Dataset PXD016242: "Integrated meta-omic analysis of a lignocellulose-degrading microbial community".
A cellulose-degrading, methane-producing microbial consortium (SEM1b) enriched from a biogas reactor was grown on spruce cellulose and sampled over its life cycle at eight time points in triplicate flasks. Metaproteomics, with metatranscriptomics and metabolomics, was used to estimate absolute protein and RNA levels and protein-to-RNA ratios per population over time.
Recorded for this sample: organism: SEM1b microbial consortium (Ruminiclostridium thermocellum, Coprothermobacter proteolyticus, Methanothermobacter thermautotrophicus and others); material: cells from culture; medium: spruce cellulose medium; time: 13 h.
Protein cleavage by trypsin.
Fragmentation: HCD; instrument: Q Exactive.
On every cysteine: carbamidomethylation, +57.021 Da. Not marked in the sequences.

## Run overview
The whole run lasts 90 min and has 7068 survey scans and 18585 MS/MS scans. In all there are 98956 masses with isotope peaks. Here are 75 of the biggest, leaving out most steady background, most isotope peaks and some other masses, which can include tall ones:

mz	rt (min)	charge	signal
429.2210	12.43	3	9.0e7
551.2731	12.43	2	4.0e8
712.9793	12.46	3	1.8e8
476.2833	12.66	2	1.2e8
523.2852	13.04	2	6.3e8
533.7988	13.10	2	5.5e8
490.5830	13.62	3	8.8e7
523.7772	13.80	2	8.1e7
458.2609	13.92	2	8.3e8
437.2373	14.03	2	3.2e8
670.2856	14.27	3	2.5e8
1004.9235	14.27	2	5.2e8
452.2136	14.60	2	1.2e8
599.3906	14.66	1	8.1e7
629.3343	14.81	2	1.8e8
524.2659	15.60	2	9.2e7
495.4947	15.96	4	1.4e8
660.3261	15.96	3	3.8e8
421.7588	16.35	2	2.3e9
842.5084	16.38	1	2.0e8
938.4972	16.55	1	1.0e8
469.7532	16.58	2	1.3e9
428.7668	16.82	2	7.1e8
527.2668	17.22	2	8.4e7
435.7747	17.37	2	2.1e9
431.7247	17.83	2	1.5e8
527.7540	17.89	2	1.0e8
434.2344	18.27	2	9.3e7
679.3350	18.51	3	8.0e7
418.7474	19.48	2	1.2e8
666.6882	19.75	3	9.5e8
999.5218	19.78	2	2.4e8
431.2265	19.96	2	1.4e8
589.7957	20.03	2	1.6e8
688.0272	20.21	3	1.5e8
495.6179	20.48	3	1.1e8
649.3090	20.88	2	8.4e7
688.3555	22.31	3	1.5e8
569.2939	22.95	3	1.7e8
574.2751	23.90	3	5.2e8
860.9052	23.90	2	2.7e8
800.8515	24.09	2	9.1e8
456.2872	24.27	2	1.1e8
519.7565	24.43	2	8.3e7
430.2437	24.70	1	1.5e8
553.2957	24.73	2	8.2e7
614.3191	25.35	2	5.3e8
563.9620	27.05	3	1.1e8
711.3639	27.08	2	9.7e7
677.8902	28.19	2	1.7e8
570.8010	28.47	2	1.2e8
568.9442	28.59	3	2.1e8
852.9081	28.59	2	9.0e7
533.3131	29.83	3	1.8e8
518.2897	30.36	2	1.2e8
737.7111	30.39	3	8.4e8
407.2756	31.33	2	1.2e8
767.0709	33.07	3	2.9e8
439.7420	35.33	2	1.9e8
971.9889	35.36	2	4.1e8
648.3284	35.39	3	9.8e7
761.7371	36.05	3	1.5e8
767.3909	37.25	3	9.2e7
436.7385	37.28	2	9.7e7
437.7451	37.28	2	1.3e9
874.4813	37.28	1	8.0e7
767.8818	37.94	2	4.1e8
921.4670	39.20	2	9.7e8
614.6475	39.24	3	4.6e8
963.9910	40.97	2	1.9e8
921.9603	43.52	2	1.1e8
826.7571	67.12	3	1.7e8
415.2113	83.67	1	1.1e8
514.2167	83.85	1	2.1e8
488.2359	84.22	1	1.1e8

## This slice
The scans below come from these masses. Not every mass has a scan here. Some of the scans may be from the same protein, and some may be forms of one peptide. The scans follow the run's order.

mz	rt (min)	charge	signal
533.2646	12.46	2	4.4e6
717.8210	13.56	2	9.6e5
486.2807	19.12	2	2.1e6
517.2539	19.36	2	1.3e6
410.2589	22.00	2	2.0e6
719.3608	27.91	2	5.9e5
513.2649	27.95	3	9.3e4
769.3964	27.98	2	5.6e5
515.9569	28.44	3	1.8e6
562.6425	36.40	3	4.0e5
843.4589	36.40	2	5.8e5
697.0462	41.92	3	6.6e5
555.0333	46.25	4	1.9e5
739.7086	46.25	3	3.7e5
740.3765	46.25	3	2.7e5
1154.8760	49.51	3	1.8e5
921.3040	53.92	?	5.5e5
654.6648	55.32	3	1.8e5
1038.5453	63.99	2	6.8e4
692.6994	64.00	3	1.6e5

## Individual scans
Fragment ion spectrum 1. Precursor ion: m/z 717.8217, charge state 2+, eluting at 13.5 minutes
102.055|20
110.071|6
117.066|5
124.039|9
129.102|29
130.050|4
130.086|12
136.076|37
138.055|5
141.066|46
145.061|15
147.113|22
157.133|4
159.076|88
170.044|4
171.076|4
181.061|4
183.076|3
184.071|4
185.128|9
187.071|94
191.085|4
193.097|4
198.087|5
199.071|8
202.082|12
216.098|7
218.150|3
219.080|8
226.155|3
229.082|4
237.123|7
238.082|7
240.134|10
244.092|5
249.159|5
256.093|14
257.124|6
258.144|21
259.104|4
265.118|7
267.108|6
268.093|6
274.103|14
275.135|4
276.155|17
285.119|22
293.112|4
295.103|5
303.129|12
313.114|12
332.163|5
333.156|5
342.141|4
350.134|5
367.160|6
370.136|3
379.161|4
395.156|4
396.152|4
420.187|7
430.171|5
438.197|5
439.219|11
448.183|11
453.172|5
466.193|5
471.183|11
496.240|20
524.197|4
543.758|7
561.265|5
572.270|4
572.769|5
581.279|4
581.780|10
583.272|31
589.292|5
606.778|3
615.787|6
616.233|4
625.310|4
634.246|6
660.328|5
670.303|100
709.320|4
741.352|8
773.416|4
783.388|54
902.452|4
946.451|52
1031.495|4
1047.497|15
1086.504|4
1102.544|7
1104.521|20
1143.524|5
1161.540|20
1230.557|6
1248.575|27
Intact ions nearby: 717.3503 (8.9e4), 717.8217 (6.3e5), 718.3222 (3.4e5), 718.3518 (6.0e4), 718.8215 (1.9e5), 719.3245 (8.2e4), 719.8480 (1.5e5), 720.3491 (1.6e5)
Peptide candidates:
1) GESGGTYISSGYEK [almost certain, 99%]
Fragment ions: {"102.055": "immonium E", "117.066": "internal SG-CO", "129.102": "y1-H2O", "130.086": "y1-NH3", "136.076": "immonium Y", "145.061": "internal SG", "147.113": "y1", "159.076": "a2", "184.071": "internal SGG-H2O", "187.071": "b2", "198.087": "internal GGT-H2O", "202.082": "internal SGG", "216.098": "internal GGT", "237.123": "internal TY-CO", "256.093": "b3-H2O", "258.144": "y2-H2O", "265.118": "internal TY", "274.103": "b3", "276.155": "y2", "293.112": "internal YE", "303.129": "internal SGGT", "313.114": "b4-H2O", "350.134": "internal GYE", "370.136": "b5-H2O", "379.161": "internal GGTY", "395.156": "internal SSGY", "439.219": "y3", "471.183": "b6-H2O", "496.240": "y4", "543.758": "y10-H2O^2", "572.270": "y11-H2O^2", "572.769": "y11-H2O^2 13C", "581.279": "y11^2", "583.272": "y5", "615.787": "y12-H2O^2", "634.246": "b7-H2O", "670.303": "y6", "783.388": "y7", "946.451": "y8", "1047.497": "y9", "1086.504": "y10-H2O", "1104.521": "y10", "1143.524": "y11-H2O", "1161.540": "y11", "1230.557": "y12-H2O", "1248.575": "y12"}

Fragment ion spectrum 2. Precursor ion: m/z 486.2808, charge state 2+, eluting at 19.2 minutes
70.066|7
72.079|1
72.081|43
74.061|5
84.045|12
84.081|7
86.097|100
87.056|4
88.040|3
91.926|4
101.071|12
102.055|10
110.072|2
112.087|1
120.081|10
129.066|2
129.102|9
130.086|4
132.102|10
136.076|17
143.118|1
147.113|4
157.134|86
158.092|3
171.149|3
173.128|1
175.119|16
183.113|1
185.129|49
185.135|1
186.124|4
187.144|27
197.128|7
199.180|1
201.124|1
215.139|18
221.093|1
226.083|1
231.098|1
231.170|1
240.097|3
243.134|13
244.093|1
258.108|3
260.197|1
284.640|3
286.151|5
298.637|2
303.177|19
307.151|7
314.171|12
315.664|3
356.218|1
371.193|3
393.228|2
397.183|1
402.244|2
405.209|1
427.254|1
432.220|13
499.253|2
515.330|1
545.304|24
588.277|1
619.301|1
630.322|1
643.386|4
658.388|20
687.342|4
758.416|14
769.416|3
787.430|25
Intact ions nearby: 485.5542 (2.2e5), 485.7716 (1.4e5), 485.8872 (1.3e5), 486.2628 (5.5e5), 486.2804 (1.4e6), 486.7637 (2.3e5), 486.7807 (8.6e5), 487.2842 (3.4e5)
Peptide candidates:
1) ALEIIEQR [almost certain, 99%]
Fragment ions: {"84.045": "immonium E-H2O", "86.097": "immonium L/I", "101.071": "immonium Q", "102.055": "immonium E", "112.087": "immonium R-NH3", "157.134": "a2", "158.092": "y1-NH3", "175.119": "y1", "185.129": "b2", "215.139": "internal LE-CO", "240.097": "internal EQ-H2O", "243.134": "internal LE", "258.108": "internal EQ", "286.151": "y2-NH3", "303.177": "y2", "314.171": "b3", "356.218": "internal LEI", "371.193": "internal IEQ", "427.254": "b4", "432.220": "y3", "545.304": "y4", "658.388": "y5", "769.416": "y6-H2O", "787.430": "y6"}

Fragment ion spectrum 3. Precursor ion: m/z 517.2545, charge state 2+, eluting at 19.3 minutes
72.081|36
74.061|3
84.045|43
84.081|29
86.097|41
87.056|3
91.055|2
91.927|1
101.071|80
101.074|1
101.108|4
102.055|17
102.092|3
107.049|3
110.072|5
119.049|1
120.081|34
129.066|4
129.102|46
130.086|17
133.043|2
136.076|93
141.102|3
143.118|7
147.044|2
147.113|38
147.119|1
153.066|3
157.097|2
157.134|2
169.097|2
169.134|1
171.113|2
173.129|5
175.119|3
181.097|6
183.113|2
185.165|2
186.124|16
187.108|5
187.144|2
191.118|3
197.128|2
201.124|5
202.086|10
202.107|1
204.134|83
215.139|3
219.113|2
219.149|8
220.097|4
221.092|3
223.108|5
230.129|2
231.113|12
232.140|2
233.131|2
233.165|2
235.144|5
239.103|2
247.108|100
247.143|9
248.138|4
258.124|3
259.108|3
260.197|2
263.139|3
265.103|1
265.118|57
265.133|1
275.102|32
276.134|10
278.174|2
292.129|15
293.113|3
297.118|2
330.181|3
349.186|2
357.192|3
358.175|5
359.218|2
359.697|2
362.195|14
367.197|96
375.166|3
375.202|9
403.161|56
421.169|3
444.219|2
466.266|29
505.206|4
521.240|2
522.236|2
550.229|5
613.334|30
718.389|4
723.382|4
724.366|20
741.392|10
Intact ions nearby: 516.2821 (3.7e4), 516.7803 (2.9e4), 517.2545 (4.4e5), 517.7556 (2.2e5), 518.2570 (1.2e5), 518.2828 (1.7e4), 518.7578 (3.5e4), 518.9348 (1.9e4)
Peptide candidates:
1) EYQFVYGK [almost certain, 99%]
Fragment ions: {"72.081": "immonium V", "84.045": "immonium E-H2O", "84.081": "immonium K-NH3", "101.071": "immonium Q", "101.108": "immonium K", "102.055": "a1", "120.081": "immonium F", "129.102": "y1-H2O", "130.086": "y1-NH3", "136.076": "immonium Y", "147.113": "y1", "186.124": "y2-H2O", "187.108": "y2-NH3", "204.134": "y2", "219.149": "internal FV-CO", "221.092": "internal YG", "235.144": "internal VY-CO", "247.143": "internal FV", "248.138": "internal QF-CO", "263.139": "internal VY", "265.118": "a2", "275.102": "b2-H2O", "276.134": "internal QF", "292.129": "internal YQ", "293.113": "b2", "349.186": "y3-H2O", "367.197": "y3", "375.202": "internal QFV", "403.161": "b3-H2O", "421.169": "b3", "444.219": "y7-NH3^2", "466.266": "y4", "550.229": "b4-H2O", "613.334": "y5", "724.366": "y6-NH3", "741.392": "y6"}

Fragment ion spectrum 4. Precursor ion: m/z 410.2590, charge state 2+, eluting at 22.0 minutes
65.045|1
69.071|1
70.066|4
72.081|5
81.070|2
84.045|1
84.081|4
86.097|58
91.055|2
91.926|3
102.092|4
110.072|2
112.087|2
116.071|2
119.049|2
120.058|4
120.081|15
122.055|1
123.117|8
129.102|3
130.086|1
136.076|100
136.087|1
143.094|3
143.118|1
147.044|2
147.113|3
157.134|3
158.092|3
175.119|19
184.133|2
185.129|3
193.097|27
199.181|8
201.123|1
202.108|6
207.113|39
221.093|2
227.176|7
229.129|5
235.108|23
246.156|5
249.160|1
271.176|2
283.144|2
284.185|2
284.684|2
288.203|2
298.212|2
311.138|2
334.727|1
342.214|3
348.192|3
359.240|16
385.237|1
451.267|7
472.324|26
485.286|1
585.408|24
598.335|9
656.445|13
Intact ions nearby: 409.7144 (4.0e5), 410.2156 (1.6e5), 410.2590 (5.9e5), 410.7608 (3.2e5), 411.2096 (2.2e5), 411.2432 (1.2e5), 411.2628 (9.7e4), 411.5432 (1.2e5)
Peptide candidates:
1) SIFIALR [more likely than not, 65%]
2) another sequence or form [less likely, 35%]
Fragment ions: {"86.097": "immonium L/I", "112.087": "immonium R-NH3", "120.081": "immonium F", "158.092": "y1-NH3", "175.119": "y1", "201.123": "b2", "271.176": "y2-NH3", "288.203": "y2", "298.212": "internal IAL", "342.214": "y3-NH3", "348.192": "b3", "359.240": "y3", "472.324": "y4"}

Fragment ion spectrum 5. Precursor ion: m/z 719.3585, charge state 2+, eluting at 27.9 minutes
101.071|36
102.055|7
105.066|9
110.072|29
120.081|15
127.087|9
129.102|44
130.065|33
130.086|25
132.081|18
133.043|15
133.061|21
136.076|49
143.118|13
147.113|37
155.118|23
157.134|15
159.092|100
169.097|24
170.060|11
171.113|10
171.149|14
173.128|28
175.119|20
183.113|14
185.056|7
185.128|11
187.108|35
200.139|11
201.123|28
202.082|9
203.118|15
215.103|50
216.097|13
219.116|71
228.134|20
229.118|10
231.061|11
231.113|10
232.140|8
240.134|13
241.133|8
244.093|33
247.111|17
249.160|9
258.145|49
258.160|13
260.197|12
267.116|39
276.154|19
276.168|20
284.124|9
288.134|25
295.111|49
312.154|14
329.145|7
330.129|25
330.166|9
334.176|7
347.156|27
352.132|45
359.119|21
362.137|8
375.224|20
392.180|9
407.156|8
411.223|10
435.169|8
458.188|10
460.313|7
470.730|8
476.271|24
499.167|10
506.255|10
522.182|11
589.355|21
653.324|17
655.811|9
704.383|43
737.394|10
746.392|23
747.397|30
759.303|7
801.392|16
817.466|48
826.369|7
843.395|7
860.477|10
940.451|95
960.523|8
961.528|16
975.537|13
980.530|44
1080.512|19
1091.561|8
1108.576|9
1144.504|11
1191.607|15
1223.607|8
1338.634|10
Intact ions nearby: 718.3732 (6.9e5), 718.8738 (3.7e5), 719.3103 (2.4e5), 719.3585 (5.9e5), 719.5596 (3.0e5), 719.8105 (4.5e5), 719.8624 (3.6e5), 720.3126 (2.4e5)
Peptide candidates:
1) VDDQYIDLTVEK [almost certain, 99%]
Fragment ions: {"101.071": "immonium Q", "102.055": "immonium E", "129.102": "y1-H2O", "130.086": "y1-NH3", "136.076": "immonium Y", "147.113": "y1", "187.108": "a2", "215.103": "b2", "258.145": "y2-H2O", "276.154": "y2", "312.154": "internal DLT-H2O", "330.129": "b3", "330.166": "internal DLT", "359.119": "internal DDQ", "375.224": "y3", "392.180": "internal YID", "407.156": "internal DQY", "458.188": "b4", "476.271": "y4", "522.182": "internal DDQY", "589.355": "y5", "704.383": "y6", "817.466": "y7", "980.530": "y8", "1091.561": "y9-NH3", "1223.607": "y10", "1338.634": "y11"}

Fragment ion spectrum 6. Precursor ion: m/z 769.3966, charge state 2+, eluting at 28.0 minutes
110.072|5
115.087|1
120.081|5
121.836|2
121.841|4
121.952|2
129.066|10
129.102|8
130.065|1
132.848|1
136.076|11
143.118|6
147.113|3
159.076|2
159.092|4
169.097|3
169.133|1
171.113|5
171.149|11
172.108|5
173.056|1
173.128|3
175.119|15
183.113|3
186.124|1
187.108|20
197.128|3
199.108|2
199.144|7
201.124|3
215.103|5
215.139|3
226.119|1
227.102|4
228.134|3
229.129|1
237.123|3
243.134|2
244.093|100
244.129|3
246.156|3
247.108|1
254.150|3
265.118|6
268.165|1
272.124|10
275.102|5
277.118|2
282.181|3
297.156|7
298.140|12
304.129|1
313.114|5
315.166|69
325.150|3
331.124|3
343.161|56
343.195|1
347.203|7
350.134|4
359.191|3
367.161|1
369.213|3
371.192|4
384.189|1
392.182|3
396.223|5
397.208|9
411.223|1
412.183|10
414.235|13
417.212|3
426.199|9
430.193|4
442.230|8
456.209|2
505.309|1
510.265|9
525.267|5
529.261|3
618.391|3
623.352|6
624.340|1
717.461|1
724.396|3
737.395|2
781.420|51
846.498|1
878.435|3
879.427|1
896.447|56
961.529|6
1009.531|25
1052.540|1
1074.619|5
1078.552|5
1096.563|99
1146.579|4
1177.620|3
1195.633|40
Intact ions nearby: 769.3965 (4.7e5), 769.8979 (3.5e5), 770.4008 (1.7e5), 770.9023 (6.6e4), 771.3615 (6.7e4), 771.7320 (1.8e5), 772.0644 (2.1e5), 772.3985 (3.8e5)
Peptide candidates:
1) AGDVVELSGTVYTAR [highly likely, 95%]
Fragment ions: {"129.066": "b2", "136.076": "immonium Y", "159.076": "internal GT", "171.149": "internal VV-CO", "173.056": "internal GD", "173.128": "internal LS-CO", "175.119": "y1", "183.113": "internal LS-H2O", "187.108": "internal DV-CO", "199.144": "internal VV", "201.124": "internal LS", "215.103": "internal DV", "215.139": "internal EL-CO", "229.129": "y2-NH3", "237.123": "internal YT-CO", "243.134": "internal EL", "244.093": "b3", "246.156": "y2", "247.108": "internal YT-H2O", "265.118": "internal YT", "272.124": "internal GDV", "315.166": "a4", "325.150": "b4-H2O", "343.161": "b4", "347.203": "y3", "359.191": "internal LSGT", "371.192": "internal GDVV", "414.235": "a5", "442.230": "b5", "510.265": "y4", "1078.552": "y10-H2O", "1096.563": "y10", "1177.620": "y11-H2O", "1195.633": "y11"}

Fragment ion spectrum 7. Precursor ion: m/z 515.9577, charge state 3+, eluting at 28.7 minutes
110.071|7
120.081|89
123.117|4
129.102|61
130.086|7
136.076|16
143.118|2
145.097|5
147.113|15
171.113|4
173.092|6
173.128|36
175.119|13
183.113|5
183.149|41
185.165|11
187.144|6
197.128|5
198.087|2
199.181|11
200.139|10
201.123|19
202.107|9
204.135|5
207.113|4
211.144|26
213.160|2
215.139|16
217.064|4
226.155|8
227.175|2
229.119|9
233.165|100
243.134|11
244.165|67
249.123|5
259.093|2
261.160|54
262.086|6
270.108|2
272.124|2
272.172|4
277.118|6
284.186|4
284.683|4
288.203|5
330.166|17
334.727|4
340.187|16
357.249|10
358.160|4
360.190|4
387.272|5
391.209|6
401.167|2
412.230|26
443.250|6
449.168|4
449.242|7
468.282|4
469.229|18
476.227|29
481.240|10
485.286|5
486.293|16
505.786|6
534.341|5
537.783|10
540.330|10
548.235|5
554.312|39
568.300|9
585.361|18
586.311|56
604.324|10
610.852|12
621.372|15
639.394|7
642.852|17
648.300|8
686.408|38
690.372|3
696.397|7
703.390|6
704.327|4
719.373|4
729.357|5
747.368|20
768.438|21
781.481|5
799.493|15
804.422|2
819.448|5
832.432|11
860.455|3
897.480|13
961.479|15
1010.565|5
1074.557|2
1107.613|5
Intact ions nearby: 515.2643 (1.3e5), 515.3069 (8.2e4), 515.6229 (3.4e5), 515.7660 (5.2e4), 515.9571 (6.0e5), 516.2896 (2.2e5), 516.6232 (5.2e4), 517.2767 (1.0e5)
Peptide candidates:
1) IFLPLEEVKPGM[Oxidation]R as its M+1 isotope [highly likely, 85%]
2) IFLPLEEVKP[Oxidation]GMR as its M+1 isotope [less likely, 15%]
Fragment ions (top candidate): {"120.081": "immonium F", "175.119": "y1", "233.165": "a2", "261.160": "b2", "340.187": "internal PLE", "358.160": "internal EEV", "391.209": "y10^3", "412.230": "y4-CH4SO", "449.242": "y8-CH4SO^2", "469.229": "internal PLEE", "476.227": "y4", "481.240": "y8^2", "505.786": "y9-CH4SO^2", "537.783": "y9^2", "554.312": "y10-CH4SO^2", "568.300": "internal PLEEV", "586.311": "y10^2", "604.324": "y5", "610.852": "y11-CH4SO^2", "639.394": "y6-CH4SO", "642.852": "y11^2", "703.390": "y6", "768.438": "y7-CH4SO", "832.432": "y7", "897.480": "y8-CH4SO", "961.479": "y8", "1010.565": "y9-CH4SO", "1074.557": "y9", "1107.613": "y10-CH4SO"}

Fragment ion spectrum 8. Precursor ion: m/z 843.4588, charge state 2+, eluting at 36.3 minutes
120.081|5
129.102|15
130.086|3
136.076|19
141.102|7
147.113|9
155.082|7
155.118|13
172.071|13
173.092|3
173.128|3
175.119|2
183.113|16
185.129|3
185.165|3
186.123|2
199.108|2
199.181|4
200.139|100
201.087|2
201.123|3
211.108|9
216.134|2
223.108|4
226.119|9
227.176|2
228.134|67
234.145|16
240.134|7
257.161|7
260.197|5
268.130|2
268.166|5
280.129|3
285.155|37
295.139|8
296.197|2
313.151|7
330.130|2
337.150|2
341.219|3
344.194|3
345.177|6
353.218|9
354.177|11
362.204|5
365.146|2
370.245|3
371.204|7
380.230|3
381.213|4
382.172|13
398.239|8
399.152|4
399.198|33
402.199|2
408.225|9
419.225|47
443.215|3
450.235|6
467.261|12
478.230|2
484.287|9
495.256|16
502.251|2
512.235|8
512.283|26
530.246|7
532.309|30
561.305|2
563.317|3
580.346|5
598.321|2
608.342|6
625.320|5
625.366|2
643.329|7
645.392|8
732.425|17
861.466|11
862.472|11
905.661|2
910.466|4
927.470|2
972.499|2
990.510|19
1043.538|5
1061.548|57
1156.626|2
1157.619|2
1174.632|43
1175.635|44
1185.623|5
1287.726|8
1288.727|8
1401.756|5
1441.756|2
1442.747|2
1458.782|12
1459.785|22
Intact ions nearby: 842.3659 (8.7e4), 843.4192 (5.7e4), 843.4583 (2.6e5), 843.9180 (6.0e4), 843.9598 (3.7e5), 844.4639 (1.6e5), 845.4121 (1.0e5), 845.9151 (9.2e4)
Peptide candidates:
1) NIGNIIAEESIIGQSK [almost certain, 99%]
Fragment ions: {"129.102": "y1-H2O", "130.086": "y1-NH3", "147.113": "y1", "172.071": "internal GN", "173.092": "internal AE-CO", "173.128": "internal SI-CO", "183.113": "internal SI-H2O", "185.129": "internal IA", "199.181": "internal II-CO", "200.139": "a2", "201.087": "internal AE", "201.123": "internal SI", "211.108": "b2-NH3", "216.134": "y2-H2O", "227.176": "internal II", "228.134": "b2", "234.145": "y2", "257.161": "a3", "268.130": "b3-NH3", "285.155": "b3", "330.130": "internal AEE", "341.219": "internal NII", "344.194": "y3-H2O", "345.177": "y3-NH3", "362.204": "y3", "371.204": "a4", "382.172": "b4-NH3", "398.239": "internal IGNI", "399.198": "b4", "402.199": "y4-NH3", "419.225": "y4", "443.215": "internal IAEE", "484.287": "a5", "495.256": "b5-NH3", "512.283": "b5", "532.309": "y5", "608.342": "b6-NH3", "625.366": "b6", "645.392": "y6", "732.425": "y7", "861.466": "y8", "862.472": "y8 13C", "972.499": "y9-H2O", "990.510": "y9", "1043.538": "y10-H2O", "1061.548": "y10", "1156.626": "y11-H2O", "1174.632": "y11", "1175.635": "y11 13C", "1287.726": "y12", "1288.727": "y12 13C", "1401.756": "y13", "1441.756": "y14-NH3", "1442.747": "y14-NH3 13C", "1458.782": "y14"}

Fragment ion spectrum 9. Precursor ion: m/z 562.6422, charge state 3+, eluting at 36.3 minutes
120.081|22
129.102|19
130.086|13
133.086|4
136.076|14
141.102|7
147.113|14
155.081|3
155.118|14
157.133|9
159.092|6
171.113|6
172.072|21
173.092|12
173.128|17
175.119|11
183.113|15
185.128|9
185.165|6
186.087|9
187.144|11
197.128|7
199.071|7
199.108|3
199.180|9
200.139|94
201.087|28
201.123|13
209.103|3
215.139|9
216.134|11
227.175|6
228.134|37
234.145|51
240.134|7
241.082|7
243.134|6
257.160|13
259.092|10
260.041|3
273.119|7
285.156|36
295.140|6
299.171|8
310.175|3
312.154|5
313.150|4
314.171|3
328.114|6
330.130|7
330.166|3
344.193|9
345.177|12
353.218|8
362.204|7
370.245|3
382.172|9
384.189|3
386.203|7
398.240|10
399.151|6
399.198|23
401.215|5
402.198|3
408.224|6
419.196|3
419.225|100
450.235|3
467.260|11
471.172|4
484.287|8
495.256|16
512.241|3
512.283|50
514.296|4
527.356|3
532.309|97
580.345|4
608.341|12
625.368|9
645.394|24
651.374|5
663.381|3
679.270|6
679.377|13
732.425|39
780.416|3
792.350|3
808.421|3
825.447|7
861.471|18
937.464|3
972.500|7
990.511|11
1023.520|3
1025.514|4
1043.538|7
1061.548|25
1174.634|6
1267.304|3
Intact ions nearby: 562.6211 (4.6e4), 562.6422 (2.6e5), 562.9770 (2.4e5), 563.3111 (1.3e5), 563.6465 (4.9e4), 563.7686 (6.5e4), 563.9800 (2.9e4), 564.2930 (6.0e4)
The same neutral mass as scan 8, in a different charge state and at about the same time. Shared peaks include scan 8's y4, y5, y6, y7, y8, y9, y10 and y11.
Peptide candidates:
1) NIGNIIAEESIIGQSK [almost certain, 99%]
Fragment ions: {"129.102": "y1-H2O", "130.086": "y1-NH3", "147.113": "y1", "157.133": "internal IA-CO", "171.113": "internal IG", "172.072": "internal GN", "173.092": "y3-NH3^2", "173.128": "internal SI-CO", "183.113": "internal SI-H2O", "185.128": "internal IA", "186.087": "internal GQ", "199.180": "internal II-CO", "200.139": "a2", "201.087": "internal AE", "201.123": "internal SI", "216.134": "y2-H2O", "227.175": "internal II", "228.134": "b2", "234.145": "y2", "241.082": "internal EE-H2O", "257.160": "a3", "259.092": "internal EE", "273.119": "internal GQS", "285.156": "b3", "299.171": "internal IGQ", "312.154": "internal ESI-H2O", "314.171": "internal IAE", "330.130": "internal AEE", "330.166": "internal ESI", "344.193": "y3-H2O", "345.177": "y3-NH3", "362.204": "y3", "382.172": "b4-NH3", "386.203": "internal IGQS", "398.240": "internal IGNI", "399.198": "b4", "401.215": "y4-H2O", "402.198": "y4-NH3", "419.225": "y4", "484.287": "a5", "495.256": "b5-NH3", "512.283": "b5", "514.296": "y5-H2O", "532.309": "y5", "608.341": "b6-NH3", "625.368": "b6", "645.394": "y6", "679.377": "b7-NH3", "732.425": "y7", "808.421": "b8-NH3", "825.447": "b8", "861.471": "y8", "937.464": "b9-NH3", "972.500": "y9-H2O", "990.511": "y9", "1023.520": "b10-H2O", "1043.538": "y10-H2O", "1061.548": "y10", "1174.634": "y11"}

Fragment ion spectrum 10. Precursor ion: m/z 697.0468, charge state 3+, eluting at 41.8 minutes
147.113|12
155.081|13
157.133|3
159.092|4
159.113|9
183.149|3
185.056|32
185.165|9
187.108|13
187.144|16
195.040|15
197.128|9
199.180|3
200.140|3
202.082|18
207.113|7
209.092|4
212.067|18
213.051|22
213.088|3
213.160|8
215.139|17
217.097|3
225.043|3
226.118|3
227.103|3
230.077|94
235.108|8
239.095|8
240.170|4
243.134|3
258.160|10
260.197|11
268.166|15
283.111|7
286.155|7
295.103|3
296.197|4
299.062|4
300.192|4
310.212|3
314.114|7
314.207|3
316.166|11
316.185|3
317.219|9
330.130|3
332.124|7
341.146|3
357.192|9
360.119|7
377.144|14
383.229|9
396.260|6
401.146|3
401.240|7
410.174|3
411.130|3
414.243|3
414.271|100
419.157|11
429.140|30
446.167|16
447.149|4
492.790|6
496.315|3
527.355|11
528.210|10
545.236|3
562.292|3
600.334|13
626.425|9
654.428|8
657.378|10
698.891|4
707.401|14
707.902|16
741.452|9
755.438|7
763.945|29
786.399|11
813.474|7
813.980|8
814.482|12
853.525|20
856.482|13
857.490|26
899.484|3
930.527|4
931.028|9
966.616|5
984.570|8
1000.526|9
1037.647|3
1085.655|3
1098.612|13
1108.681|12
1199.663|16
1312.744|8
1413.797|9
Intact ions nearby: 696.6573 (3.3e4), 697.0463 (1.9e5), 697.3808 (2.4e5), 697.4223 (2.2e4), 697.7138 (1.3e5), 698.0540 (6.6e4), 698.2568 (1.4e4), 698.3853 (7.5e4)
Peptide candidates:
1) DNFSVITITNKDDVLPGLK [almost certain, 99%]
Fragment ions: {"147.113": "y1", "155.081": "internal PG", "159.113": "y3^2", "185.165": "internal VI-CO", "187.108": "internal SV", "187.144": "internal IT-CO", "197.128": "internal IT-H2O", "202.082": "a2", "207.113": "internal FS-CO", "212.067": "b2-H2O", "213.051": "b2-NH3", "213.160": "internal VI", "215.139": "internal IT", "217.097": "internal FS-H2O", "230.077": "b2", "235.108": "internal FS", "260.197": "y2", "268.166": "internal LPG", "296.197": "internal VIT-H2O", "300.192": "y3-NH3", "310.212": "internal VLP", "314.207": "internal VIT", "316.185": "internal TIT", "317.219": "y3", "330.130": "internal DDV", "360.119": "b3-NH3", "377.144": "b3", "396.260": "y4-H2O", "401.240": "internal SVIT", "414.271": "y4", "446.167": "b4-H2O", "447.149": "b4-NH3", "492.790": "y9^2", "527.355": "y5", "545.236": "b5-H2O", "600.334": "y11^2", "626.425": "y6", "698.891": "y13-NH3^2", "707.401": "y13^2", "707.902": "y13^2 13C", "741.452": "y7", "763.945": "y14^2", "813.474": "y15^2", "813.980": "y15^2 13C", "814.482": "y15^2 13C2", "856.482": "y8", "930.527": "y17^2", "984.570": "y9", "1098.612": "y10", "1199.663": "y11", "1312.744": "y12", "1413.797": "y13"}

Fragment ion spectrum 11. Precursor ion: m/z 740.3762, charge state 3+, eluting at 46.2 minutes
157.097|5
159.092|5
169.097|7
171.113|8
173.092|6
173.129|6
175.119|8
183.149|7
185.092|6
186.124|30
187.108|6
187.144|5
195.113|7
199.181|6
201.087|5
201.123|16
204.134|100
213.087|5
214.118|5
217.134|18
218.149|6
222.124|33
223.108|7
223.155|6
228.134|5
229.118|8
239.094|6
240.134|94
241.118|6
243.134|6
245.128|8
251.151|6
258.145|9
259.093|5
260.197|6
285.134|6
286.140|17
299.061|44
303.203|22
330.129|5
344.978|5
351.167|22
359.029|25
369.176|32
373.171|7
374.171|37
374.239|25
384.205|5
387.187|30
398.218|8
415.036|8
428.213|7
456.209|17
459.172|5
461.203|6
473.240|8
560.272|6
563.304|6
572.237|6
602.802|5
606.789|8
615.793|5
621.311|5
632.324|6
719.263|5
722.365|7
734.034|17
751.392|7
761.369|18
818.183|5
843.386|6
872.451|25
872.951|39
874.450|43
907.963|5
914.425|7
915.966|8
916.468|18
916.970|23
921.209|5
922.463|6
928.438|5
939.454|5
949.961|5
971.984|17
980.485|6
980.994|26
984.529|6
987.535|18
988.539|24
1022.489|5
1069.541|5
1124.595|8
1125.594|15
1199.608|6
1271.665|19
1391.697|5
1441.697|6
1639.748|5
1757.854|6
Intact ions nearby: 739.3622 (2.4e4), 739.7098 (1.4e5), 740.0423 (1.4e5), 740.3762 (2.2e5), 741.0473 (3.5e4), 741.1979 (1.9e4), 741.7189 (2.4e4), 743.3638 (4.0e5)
Peptide candidates:
1) EKESPFEVFHIIEEEAVGK as its M+2 isotope [almost certain, 99%]
Fragment ions: {"157.097": "internal VG", "171.113": "internal AV", "173.092": "internal EA-CO", "185.092": "b3-H2O^2", "186.124": "y2-H2O", "187.108": "y2-NH3", "201.087": "internal EA", "201.123": "internal EV-CO", "204.134": "y2", "217.134": "internal PF-CO", "223.155": "internal HI-CO", "228.134": "internal AVG", "229.118": "internal EV", "240.134": "b2-H2O", "241.118": "b2-NH3", "243.134": "internal IE", "245.128": "internal PF", "251.151": "internal HI", "258.145": "b2", "259.093": "internal EE", "285.134": "internal FH", "286.140": "b5^2", "303.203": "y3", "330.129": "internal EEA", "369.176": "b3-H2O", "374.171": "internal PFE", "374.239": "y4", "384.205": "internal VFH", "387.187": "b3", "398.218": "internal FHI", "456.209": "b4-H2O", "459.172": "internal EEEA", "461.203": "internal ESPF", "473.240": "internal PFEV", "606.789": "b10-H2O^2", "615.793": "b10^2", "632.324": "y6", "734.034": "prec-NH3^3", "761.369": "y7", "872.451": "y15^2", "872.951": "y15^2 13C", "874.450": "y8", "915.966": "y16^2", "916.468": "y16^2 13C", "916.970": "y16^2 13C2", "928.438": "b8-H2O", "971.984": "y17-NH3^2", "980.485": "y17^2", "980.994": "y17^2 13C", "987.535": "y9", "988.539": "y9 13C", "1124.595": "y10", "1125.594": "y10 13C", "1271.665": "y11"}

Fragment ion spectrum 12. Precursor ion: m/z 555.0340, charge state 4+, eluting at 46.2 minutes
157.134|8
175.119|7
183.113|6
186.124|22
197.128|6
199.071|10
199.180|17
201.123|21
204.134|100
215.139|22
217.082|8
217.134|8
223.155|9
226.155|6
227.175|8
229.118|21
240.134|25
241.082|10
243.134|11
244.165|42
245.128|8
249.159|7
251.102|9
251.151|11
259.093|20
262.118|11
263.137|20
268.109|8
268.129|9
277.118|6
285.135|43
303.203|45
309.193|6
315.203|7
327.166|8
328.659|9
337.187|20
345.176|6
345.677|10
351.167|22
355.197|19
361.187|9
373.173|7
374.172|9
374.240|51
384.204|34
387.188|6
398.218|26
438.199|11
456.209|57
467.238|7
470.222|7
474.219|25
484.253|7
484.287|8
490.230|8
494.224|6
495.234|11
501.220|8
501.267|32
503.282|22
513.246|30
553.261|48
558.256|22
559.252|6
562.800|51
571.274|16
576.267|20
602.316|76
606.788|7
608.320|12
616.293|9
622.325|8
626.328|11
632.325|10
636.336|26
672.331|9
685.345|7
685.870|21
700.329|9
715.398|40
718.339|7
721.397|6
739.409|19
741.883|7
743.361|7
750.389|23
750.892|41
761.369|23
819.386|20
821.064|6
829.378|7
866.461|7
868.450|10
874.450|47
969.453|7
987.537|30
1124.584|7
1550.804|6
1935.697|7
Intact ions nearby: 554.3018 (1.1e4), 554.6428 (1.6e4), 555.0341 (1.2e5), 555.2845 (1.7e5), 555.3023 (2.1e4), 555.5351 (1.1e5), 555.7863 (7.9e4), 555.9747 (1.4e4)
Peptide candidates:
1) EKESPFEVFHIIEEEAVGK [almost certain, 99%]
Fragment ions: {"186.124": "y2-H2O", "199.071": "internal ES-H2O", "199.180": "internal II-CO", "201.123": "internal EV-CO", "204.134": "y2", "215.139": "internal IE-CO", "217.082": "internal ES", "217.134": "internal PF-CO", "223.155": "internal HI-CO", "227.175": "internal II", "229.118": "internal EV", "240.134": "b2-H2O", "241.082": "internal EE-H2O", "243.134": "internal IE", "245.128": "internal PF", "251.151": "internal HI", "259.093": "internal EE", "277.118": "internal FE", "285.135": "internal FH", "303.203": "y3", "327.166": "internal KES-H2O", "345.176": "internal KES", "374.172": "internal PFE", "374.240": "y4", "384.204": "internal VFH", "387.188": "b3", "398.218": "internal FHI", "456.209": "b4-H2O", "474.219": "b4", "501.220": "internal IEEE", "503.282": "y5", "513.246": "internal EVFH", "553.261": "b5-H2O", "562.800": "y10^2", "571.274": "b5", "606.788": "b10-H2O^2", "632.325": "y6", "636.336": "y11^2", "672.331": "b11^2", "685.870": "y12^2", "700.329": "b6-H2O", "718.339": "b6", "741.883": "y13-NH3^2", "743.361": "y7-H2O", "750.389": "y13^2", "750.892": "y13^2 13C", "761.369": "y7", "829.378": "b7-H2O", "874.450": "y8", "987.537": "y9", "1124.584": "y10"}

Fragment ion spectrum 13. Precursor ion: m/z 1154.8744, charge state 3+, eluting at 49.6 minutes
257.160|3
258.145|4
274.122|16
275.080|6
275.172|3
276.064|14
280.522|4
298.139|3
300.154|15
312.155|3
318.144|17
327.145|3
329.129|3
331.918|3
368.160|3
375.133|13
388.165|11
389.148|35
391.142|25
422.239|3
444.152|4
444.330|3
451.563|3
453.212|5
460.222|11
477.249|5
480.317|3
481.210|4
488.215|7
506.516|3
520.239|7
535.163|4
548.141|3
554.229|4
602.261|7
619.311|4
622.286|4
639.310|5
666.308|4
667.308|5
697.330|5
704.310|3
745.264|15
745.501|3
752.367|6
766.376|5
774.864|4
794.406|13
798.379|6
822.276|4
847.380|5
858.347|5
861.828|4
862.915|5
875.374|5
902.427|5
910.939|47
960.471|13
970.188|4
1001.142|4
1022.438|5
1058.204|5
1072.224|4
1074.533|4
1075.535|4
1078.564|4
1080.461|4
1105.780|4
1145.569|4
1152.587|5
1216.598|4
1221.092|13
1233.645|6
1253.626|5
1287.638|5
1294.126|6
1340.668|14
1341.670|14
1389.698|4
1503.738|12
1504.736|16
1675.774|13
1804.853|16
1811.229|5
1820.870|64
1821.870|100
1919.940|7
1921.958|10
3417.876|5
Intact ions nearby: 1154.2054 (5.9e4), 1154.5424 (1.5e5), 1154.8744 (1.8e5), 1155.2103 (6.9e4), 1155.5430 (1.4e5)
Peptide candidates:
1) LCDVCNLFGYGEIVPGYYSTGSTIKDEFQK as its M+2 isotope [almost certain, 98%]
Fragment ions: {"257.160": "y2-H2O", "258.145": "y2-NH3", "274.122": "b2", "275.172": "y2", "300.154": "internal GEI", "318.144": "internal PGY", "368.160": "internal FGY", "375.133": "internal CDV", "388.165": "internal CNL", "389.148": "b3", "422.239": "y3", "460.222": "a4", "481.210": "internal PGYY", "488.215": "b4", "520.239": "internal KDEF", "535.163": "internal CDVC", "666.308": "y5", "667.308": "y5 13C", "745.264": "b6-NH3", "752.367": "y13^2", "794.406": "y6", "847.380": "a7", "858.347": "b7-NH3", "875.374": "b7", "902.427": "y16-NH3^2", "910.939": "y16^2", "960.471": "y17^2", "1022.438": "b8", "1152.587": "y10", "1253.626": "y11", "1340.668": "y12", "1341.670": "y12 13C", "1503.738": "y13", "1504.736": "y13 13C", "1820.870": "y16", "1821.870": "y16 13C", "1919.940": "y17"}

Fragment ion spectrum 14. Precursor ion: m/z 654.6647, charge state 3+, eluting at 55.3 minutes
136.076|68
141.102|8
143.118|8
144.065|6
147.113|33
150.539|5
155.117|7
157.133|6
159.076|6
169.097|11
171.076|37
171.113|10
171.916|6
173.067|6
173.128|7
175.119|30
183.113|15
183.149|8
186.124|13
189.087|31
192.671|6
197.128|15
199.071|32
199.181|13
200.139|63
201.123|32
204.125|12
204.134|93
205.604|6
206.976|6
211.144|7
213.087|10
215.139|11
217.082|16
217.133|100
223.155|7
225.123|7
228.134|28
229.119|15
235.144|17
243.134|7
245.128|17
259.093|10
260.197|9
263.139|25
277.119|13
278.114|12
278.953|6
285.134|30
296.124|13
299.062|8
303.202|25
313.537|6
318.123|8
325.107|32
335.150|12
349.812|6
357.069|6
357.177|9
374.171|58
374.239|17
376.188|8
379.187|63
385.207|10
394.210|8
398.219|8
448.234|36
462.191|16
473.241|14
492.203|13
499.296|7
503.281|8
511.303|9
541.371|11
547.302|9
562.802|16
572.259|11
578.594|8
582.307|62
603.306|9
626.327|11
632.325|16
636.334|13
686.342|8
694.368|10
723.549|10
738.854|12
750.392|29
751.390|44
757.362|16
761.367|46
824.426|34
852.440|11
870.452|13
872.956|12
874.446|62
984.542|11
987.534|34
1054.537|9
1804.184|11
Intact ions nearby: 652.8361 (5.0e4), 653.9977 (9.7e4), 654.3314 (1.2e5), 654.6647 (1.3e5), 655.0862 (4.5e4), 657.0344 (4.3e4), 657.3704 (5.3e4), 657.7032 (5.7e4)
Peptide candidates:
1) ESPFEVFHIIEEEAVGK as its M+2 isotope [almost certain, 99%]
Fragment ions: {"147.113": "y1", "186.124": "y2-H2O", "189.087": "a2", "199.071": "b2-H2O", "204.134": "y2", "217.082": "b2", "228.134": "internal AVG", "296.124": "b3-H2O", "303.202": "y3", "357.177": "internal EAVG", "374.171": "internal PFE", "374.239": "y4", "376.188": "internal FEV", "398.219": "internal FHI", "473.241": "internal PFEV", "503.281": "y5", "511.303": "internal FHII", "562.802": "y10^2", "632.325": "y6", "636.334": "y11^2", "750.392": "y13^2", "757.362": "internal PFEVFH", "761.367": "y7", "874.446": "y8", "987.534": "y9"}

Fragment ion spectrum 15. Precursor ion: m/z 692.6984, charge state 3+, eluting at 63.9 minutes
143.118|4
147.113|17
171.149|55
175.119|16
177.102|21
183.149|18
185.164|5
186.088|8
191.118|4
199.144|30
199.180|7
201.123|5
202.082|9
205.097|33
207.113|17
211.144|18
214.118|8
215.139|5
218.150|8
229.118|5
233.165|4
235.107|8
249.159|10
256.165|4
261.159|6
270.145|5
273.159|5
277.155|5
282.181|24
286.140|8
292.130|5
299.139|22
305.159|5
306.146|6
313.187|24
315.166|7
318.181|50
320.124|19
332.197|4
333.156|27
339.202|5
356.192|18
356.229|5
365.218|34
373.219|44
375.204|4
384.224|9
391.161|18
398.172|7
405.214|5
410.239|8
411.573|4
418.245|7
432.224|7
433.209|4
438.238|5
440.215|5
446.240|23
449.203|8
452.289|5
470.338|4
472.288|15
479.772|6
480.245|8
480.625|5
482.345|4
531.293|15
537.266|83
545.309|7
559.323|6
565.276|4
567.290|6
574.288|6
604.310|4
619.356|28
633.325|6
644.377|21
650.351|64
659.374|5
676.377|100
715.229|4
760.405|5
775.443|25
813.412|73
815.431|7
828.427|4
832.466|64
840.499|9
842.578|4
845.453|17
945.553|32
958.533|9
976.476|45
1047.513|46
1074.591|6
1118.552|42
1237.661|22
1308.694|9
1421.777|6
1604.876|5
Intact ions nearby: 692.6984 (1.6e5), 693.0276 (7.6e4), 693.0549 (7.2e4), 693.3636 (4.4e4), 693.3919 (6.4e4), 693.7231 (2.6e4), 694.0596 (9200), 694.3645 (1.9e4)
Peptide candidates:
1) VVNAFLSNIAAYYIGDFAK [almost certain, 99%]
Fragment ions: {"147.113": "y1", "171.149": "a2", "199.144": "b2", "201.123": "y2-NH3", "218.150": "y2", "256.165": "internal IAA", "286.140": "internal IGD", "306.146": "internal AAY", "313.187": "b3", "315.166": "internal LSN", "320.124": "internal GDF", "332.197": "internal AFL", "333.156": "internal NAF", "356.229": "a4", "365.218": "y3", "384.224": "b4", "391.161": "internal GDFA", "398.172": "internal AYY", "432.224": "internal VNAF", "433.209": "internal IGDF", "440.215": "internal YYI", "446.240": "internal NAFL", "449.203": "internal YIGD", "480.245": "y4", "531.293": "b5", "537.266": "y5", "633.325": "y6-NH3", "644.377": "b6", "650.351": "y6", "813.412": "y7", "828.427": "b8-NH3", "845.453": "b8", "958.533": "b9", "976.476": "y8", "1047.513": "y9", "1118.552": "y10"}

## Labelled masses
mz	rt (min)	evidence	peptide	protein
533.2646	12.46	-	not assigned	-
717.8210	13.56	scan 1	GESGGTYISSGYEK	UPF0229 protein Cthe_1204 (A3DEQ7)
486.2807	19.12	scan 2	ALEIIEQR	UPF0229 protein Cthe_1204 (A3DEQ7)
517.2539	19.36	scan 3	EYQFVYGK	UPF0229 protein Cthe_1204 (A3DEQ7)
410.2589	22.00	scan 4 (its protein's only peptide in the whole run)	SIFIALR (uncertain)	Uncharacterized protein (O26599), if the peptide is right (rests on one peptide)
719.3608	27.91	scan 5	VDDQYIDLTVEK	Metal dependent phosphohydrolase (A3DDV3)
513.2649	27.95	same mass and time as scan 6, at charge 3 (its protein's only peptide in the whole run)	AGDVVELSGTVYTAR	Tartrate/fumarate subfamily Fe-S type hydro-lyase beta subunit (L7VNA5) (rests on one peptide)
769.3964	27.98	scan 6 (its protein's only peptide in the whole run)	AGDVVELSGTVYTAR	Tartrate/fumarate subfamily Fe-S type hydro-lyase beta subunit (L7VNA5) (rests on one peptide)
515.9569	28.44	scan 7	IFLPLEEVKPGM[Oxidation]R as its M+1 isotope (site uncertain)	Metal dependent phosphohydrolase (A3DDV3)
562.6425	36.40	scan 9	NIGNIIAEESIIGQSK	UPF0229 protein Cthe_1204 (A3DEQ7)
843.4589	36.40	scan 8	NIGNIIAEESIIGQSK	UPF0229 protein Cthe_1204 (A3DEQ7)
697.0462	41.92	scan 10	DNFSVITITNKDDVLPGLK	UPF0229 protein Cthe_1204 (A3DEQ7)
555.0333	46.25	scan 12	EKESPFEVFHIIEEEAVGK	Metal dependent phosphohydrolase (A3DDV3)
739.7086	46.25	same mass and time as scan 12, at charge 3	EKESPFEVFHIIEEEAVGK	Metal dependent phosphohydrolase (A3DDV3)
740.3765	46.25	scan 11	EKESPFEVFHIIEEEAVGK as its M+2 isotope	Metal dependent phosphohydrolase (A3DDV3)
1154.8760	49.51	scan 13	LCDVCNLFGYGEIVPGYYSTGSTIKDEFQK as its M+2 isotope	UPF0229 protein Cthe_1204 (A3DEQ7)
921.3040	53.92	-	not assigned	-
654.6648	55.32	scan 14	ESPFEVFHIIEEEAVGK as its M+2 isotope	Metal dependent phosphohydrolase (A3DDV3)
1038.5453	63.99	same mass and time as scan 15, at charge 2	VVNAFLSNIAAYYIGDFAK	Metal dependent phosphohydrolase (A3DDV3)
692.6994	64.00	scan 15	VVNAFLSNIAAYYIGDFAK	Metal dependent phosphohydrolase (A3DDV3)

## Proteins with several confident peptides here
- Scans 1, 2, 3, 8, 9, 10 and 13: 6 peptides of UPF0229 protein Cthe_1204 (Cthe_1204, A3DEQ7, Acetivibrio thermocellus). These scans cover residues 51-66, 79-86, 308-329, 362-391 and 396-414 of its 422 residues.
- Scans 5, 7, 11, 12, 14 and 15: 5 peptides of Metal dependent phosphohydrolase (Cthe_0898, A3DDV3, Acetivibrio thermocellus). These scans cover residues 4-16, 261-279, 284-302 and 326-337 of its 345 residues.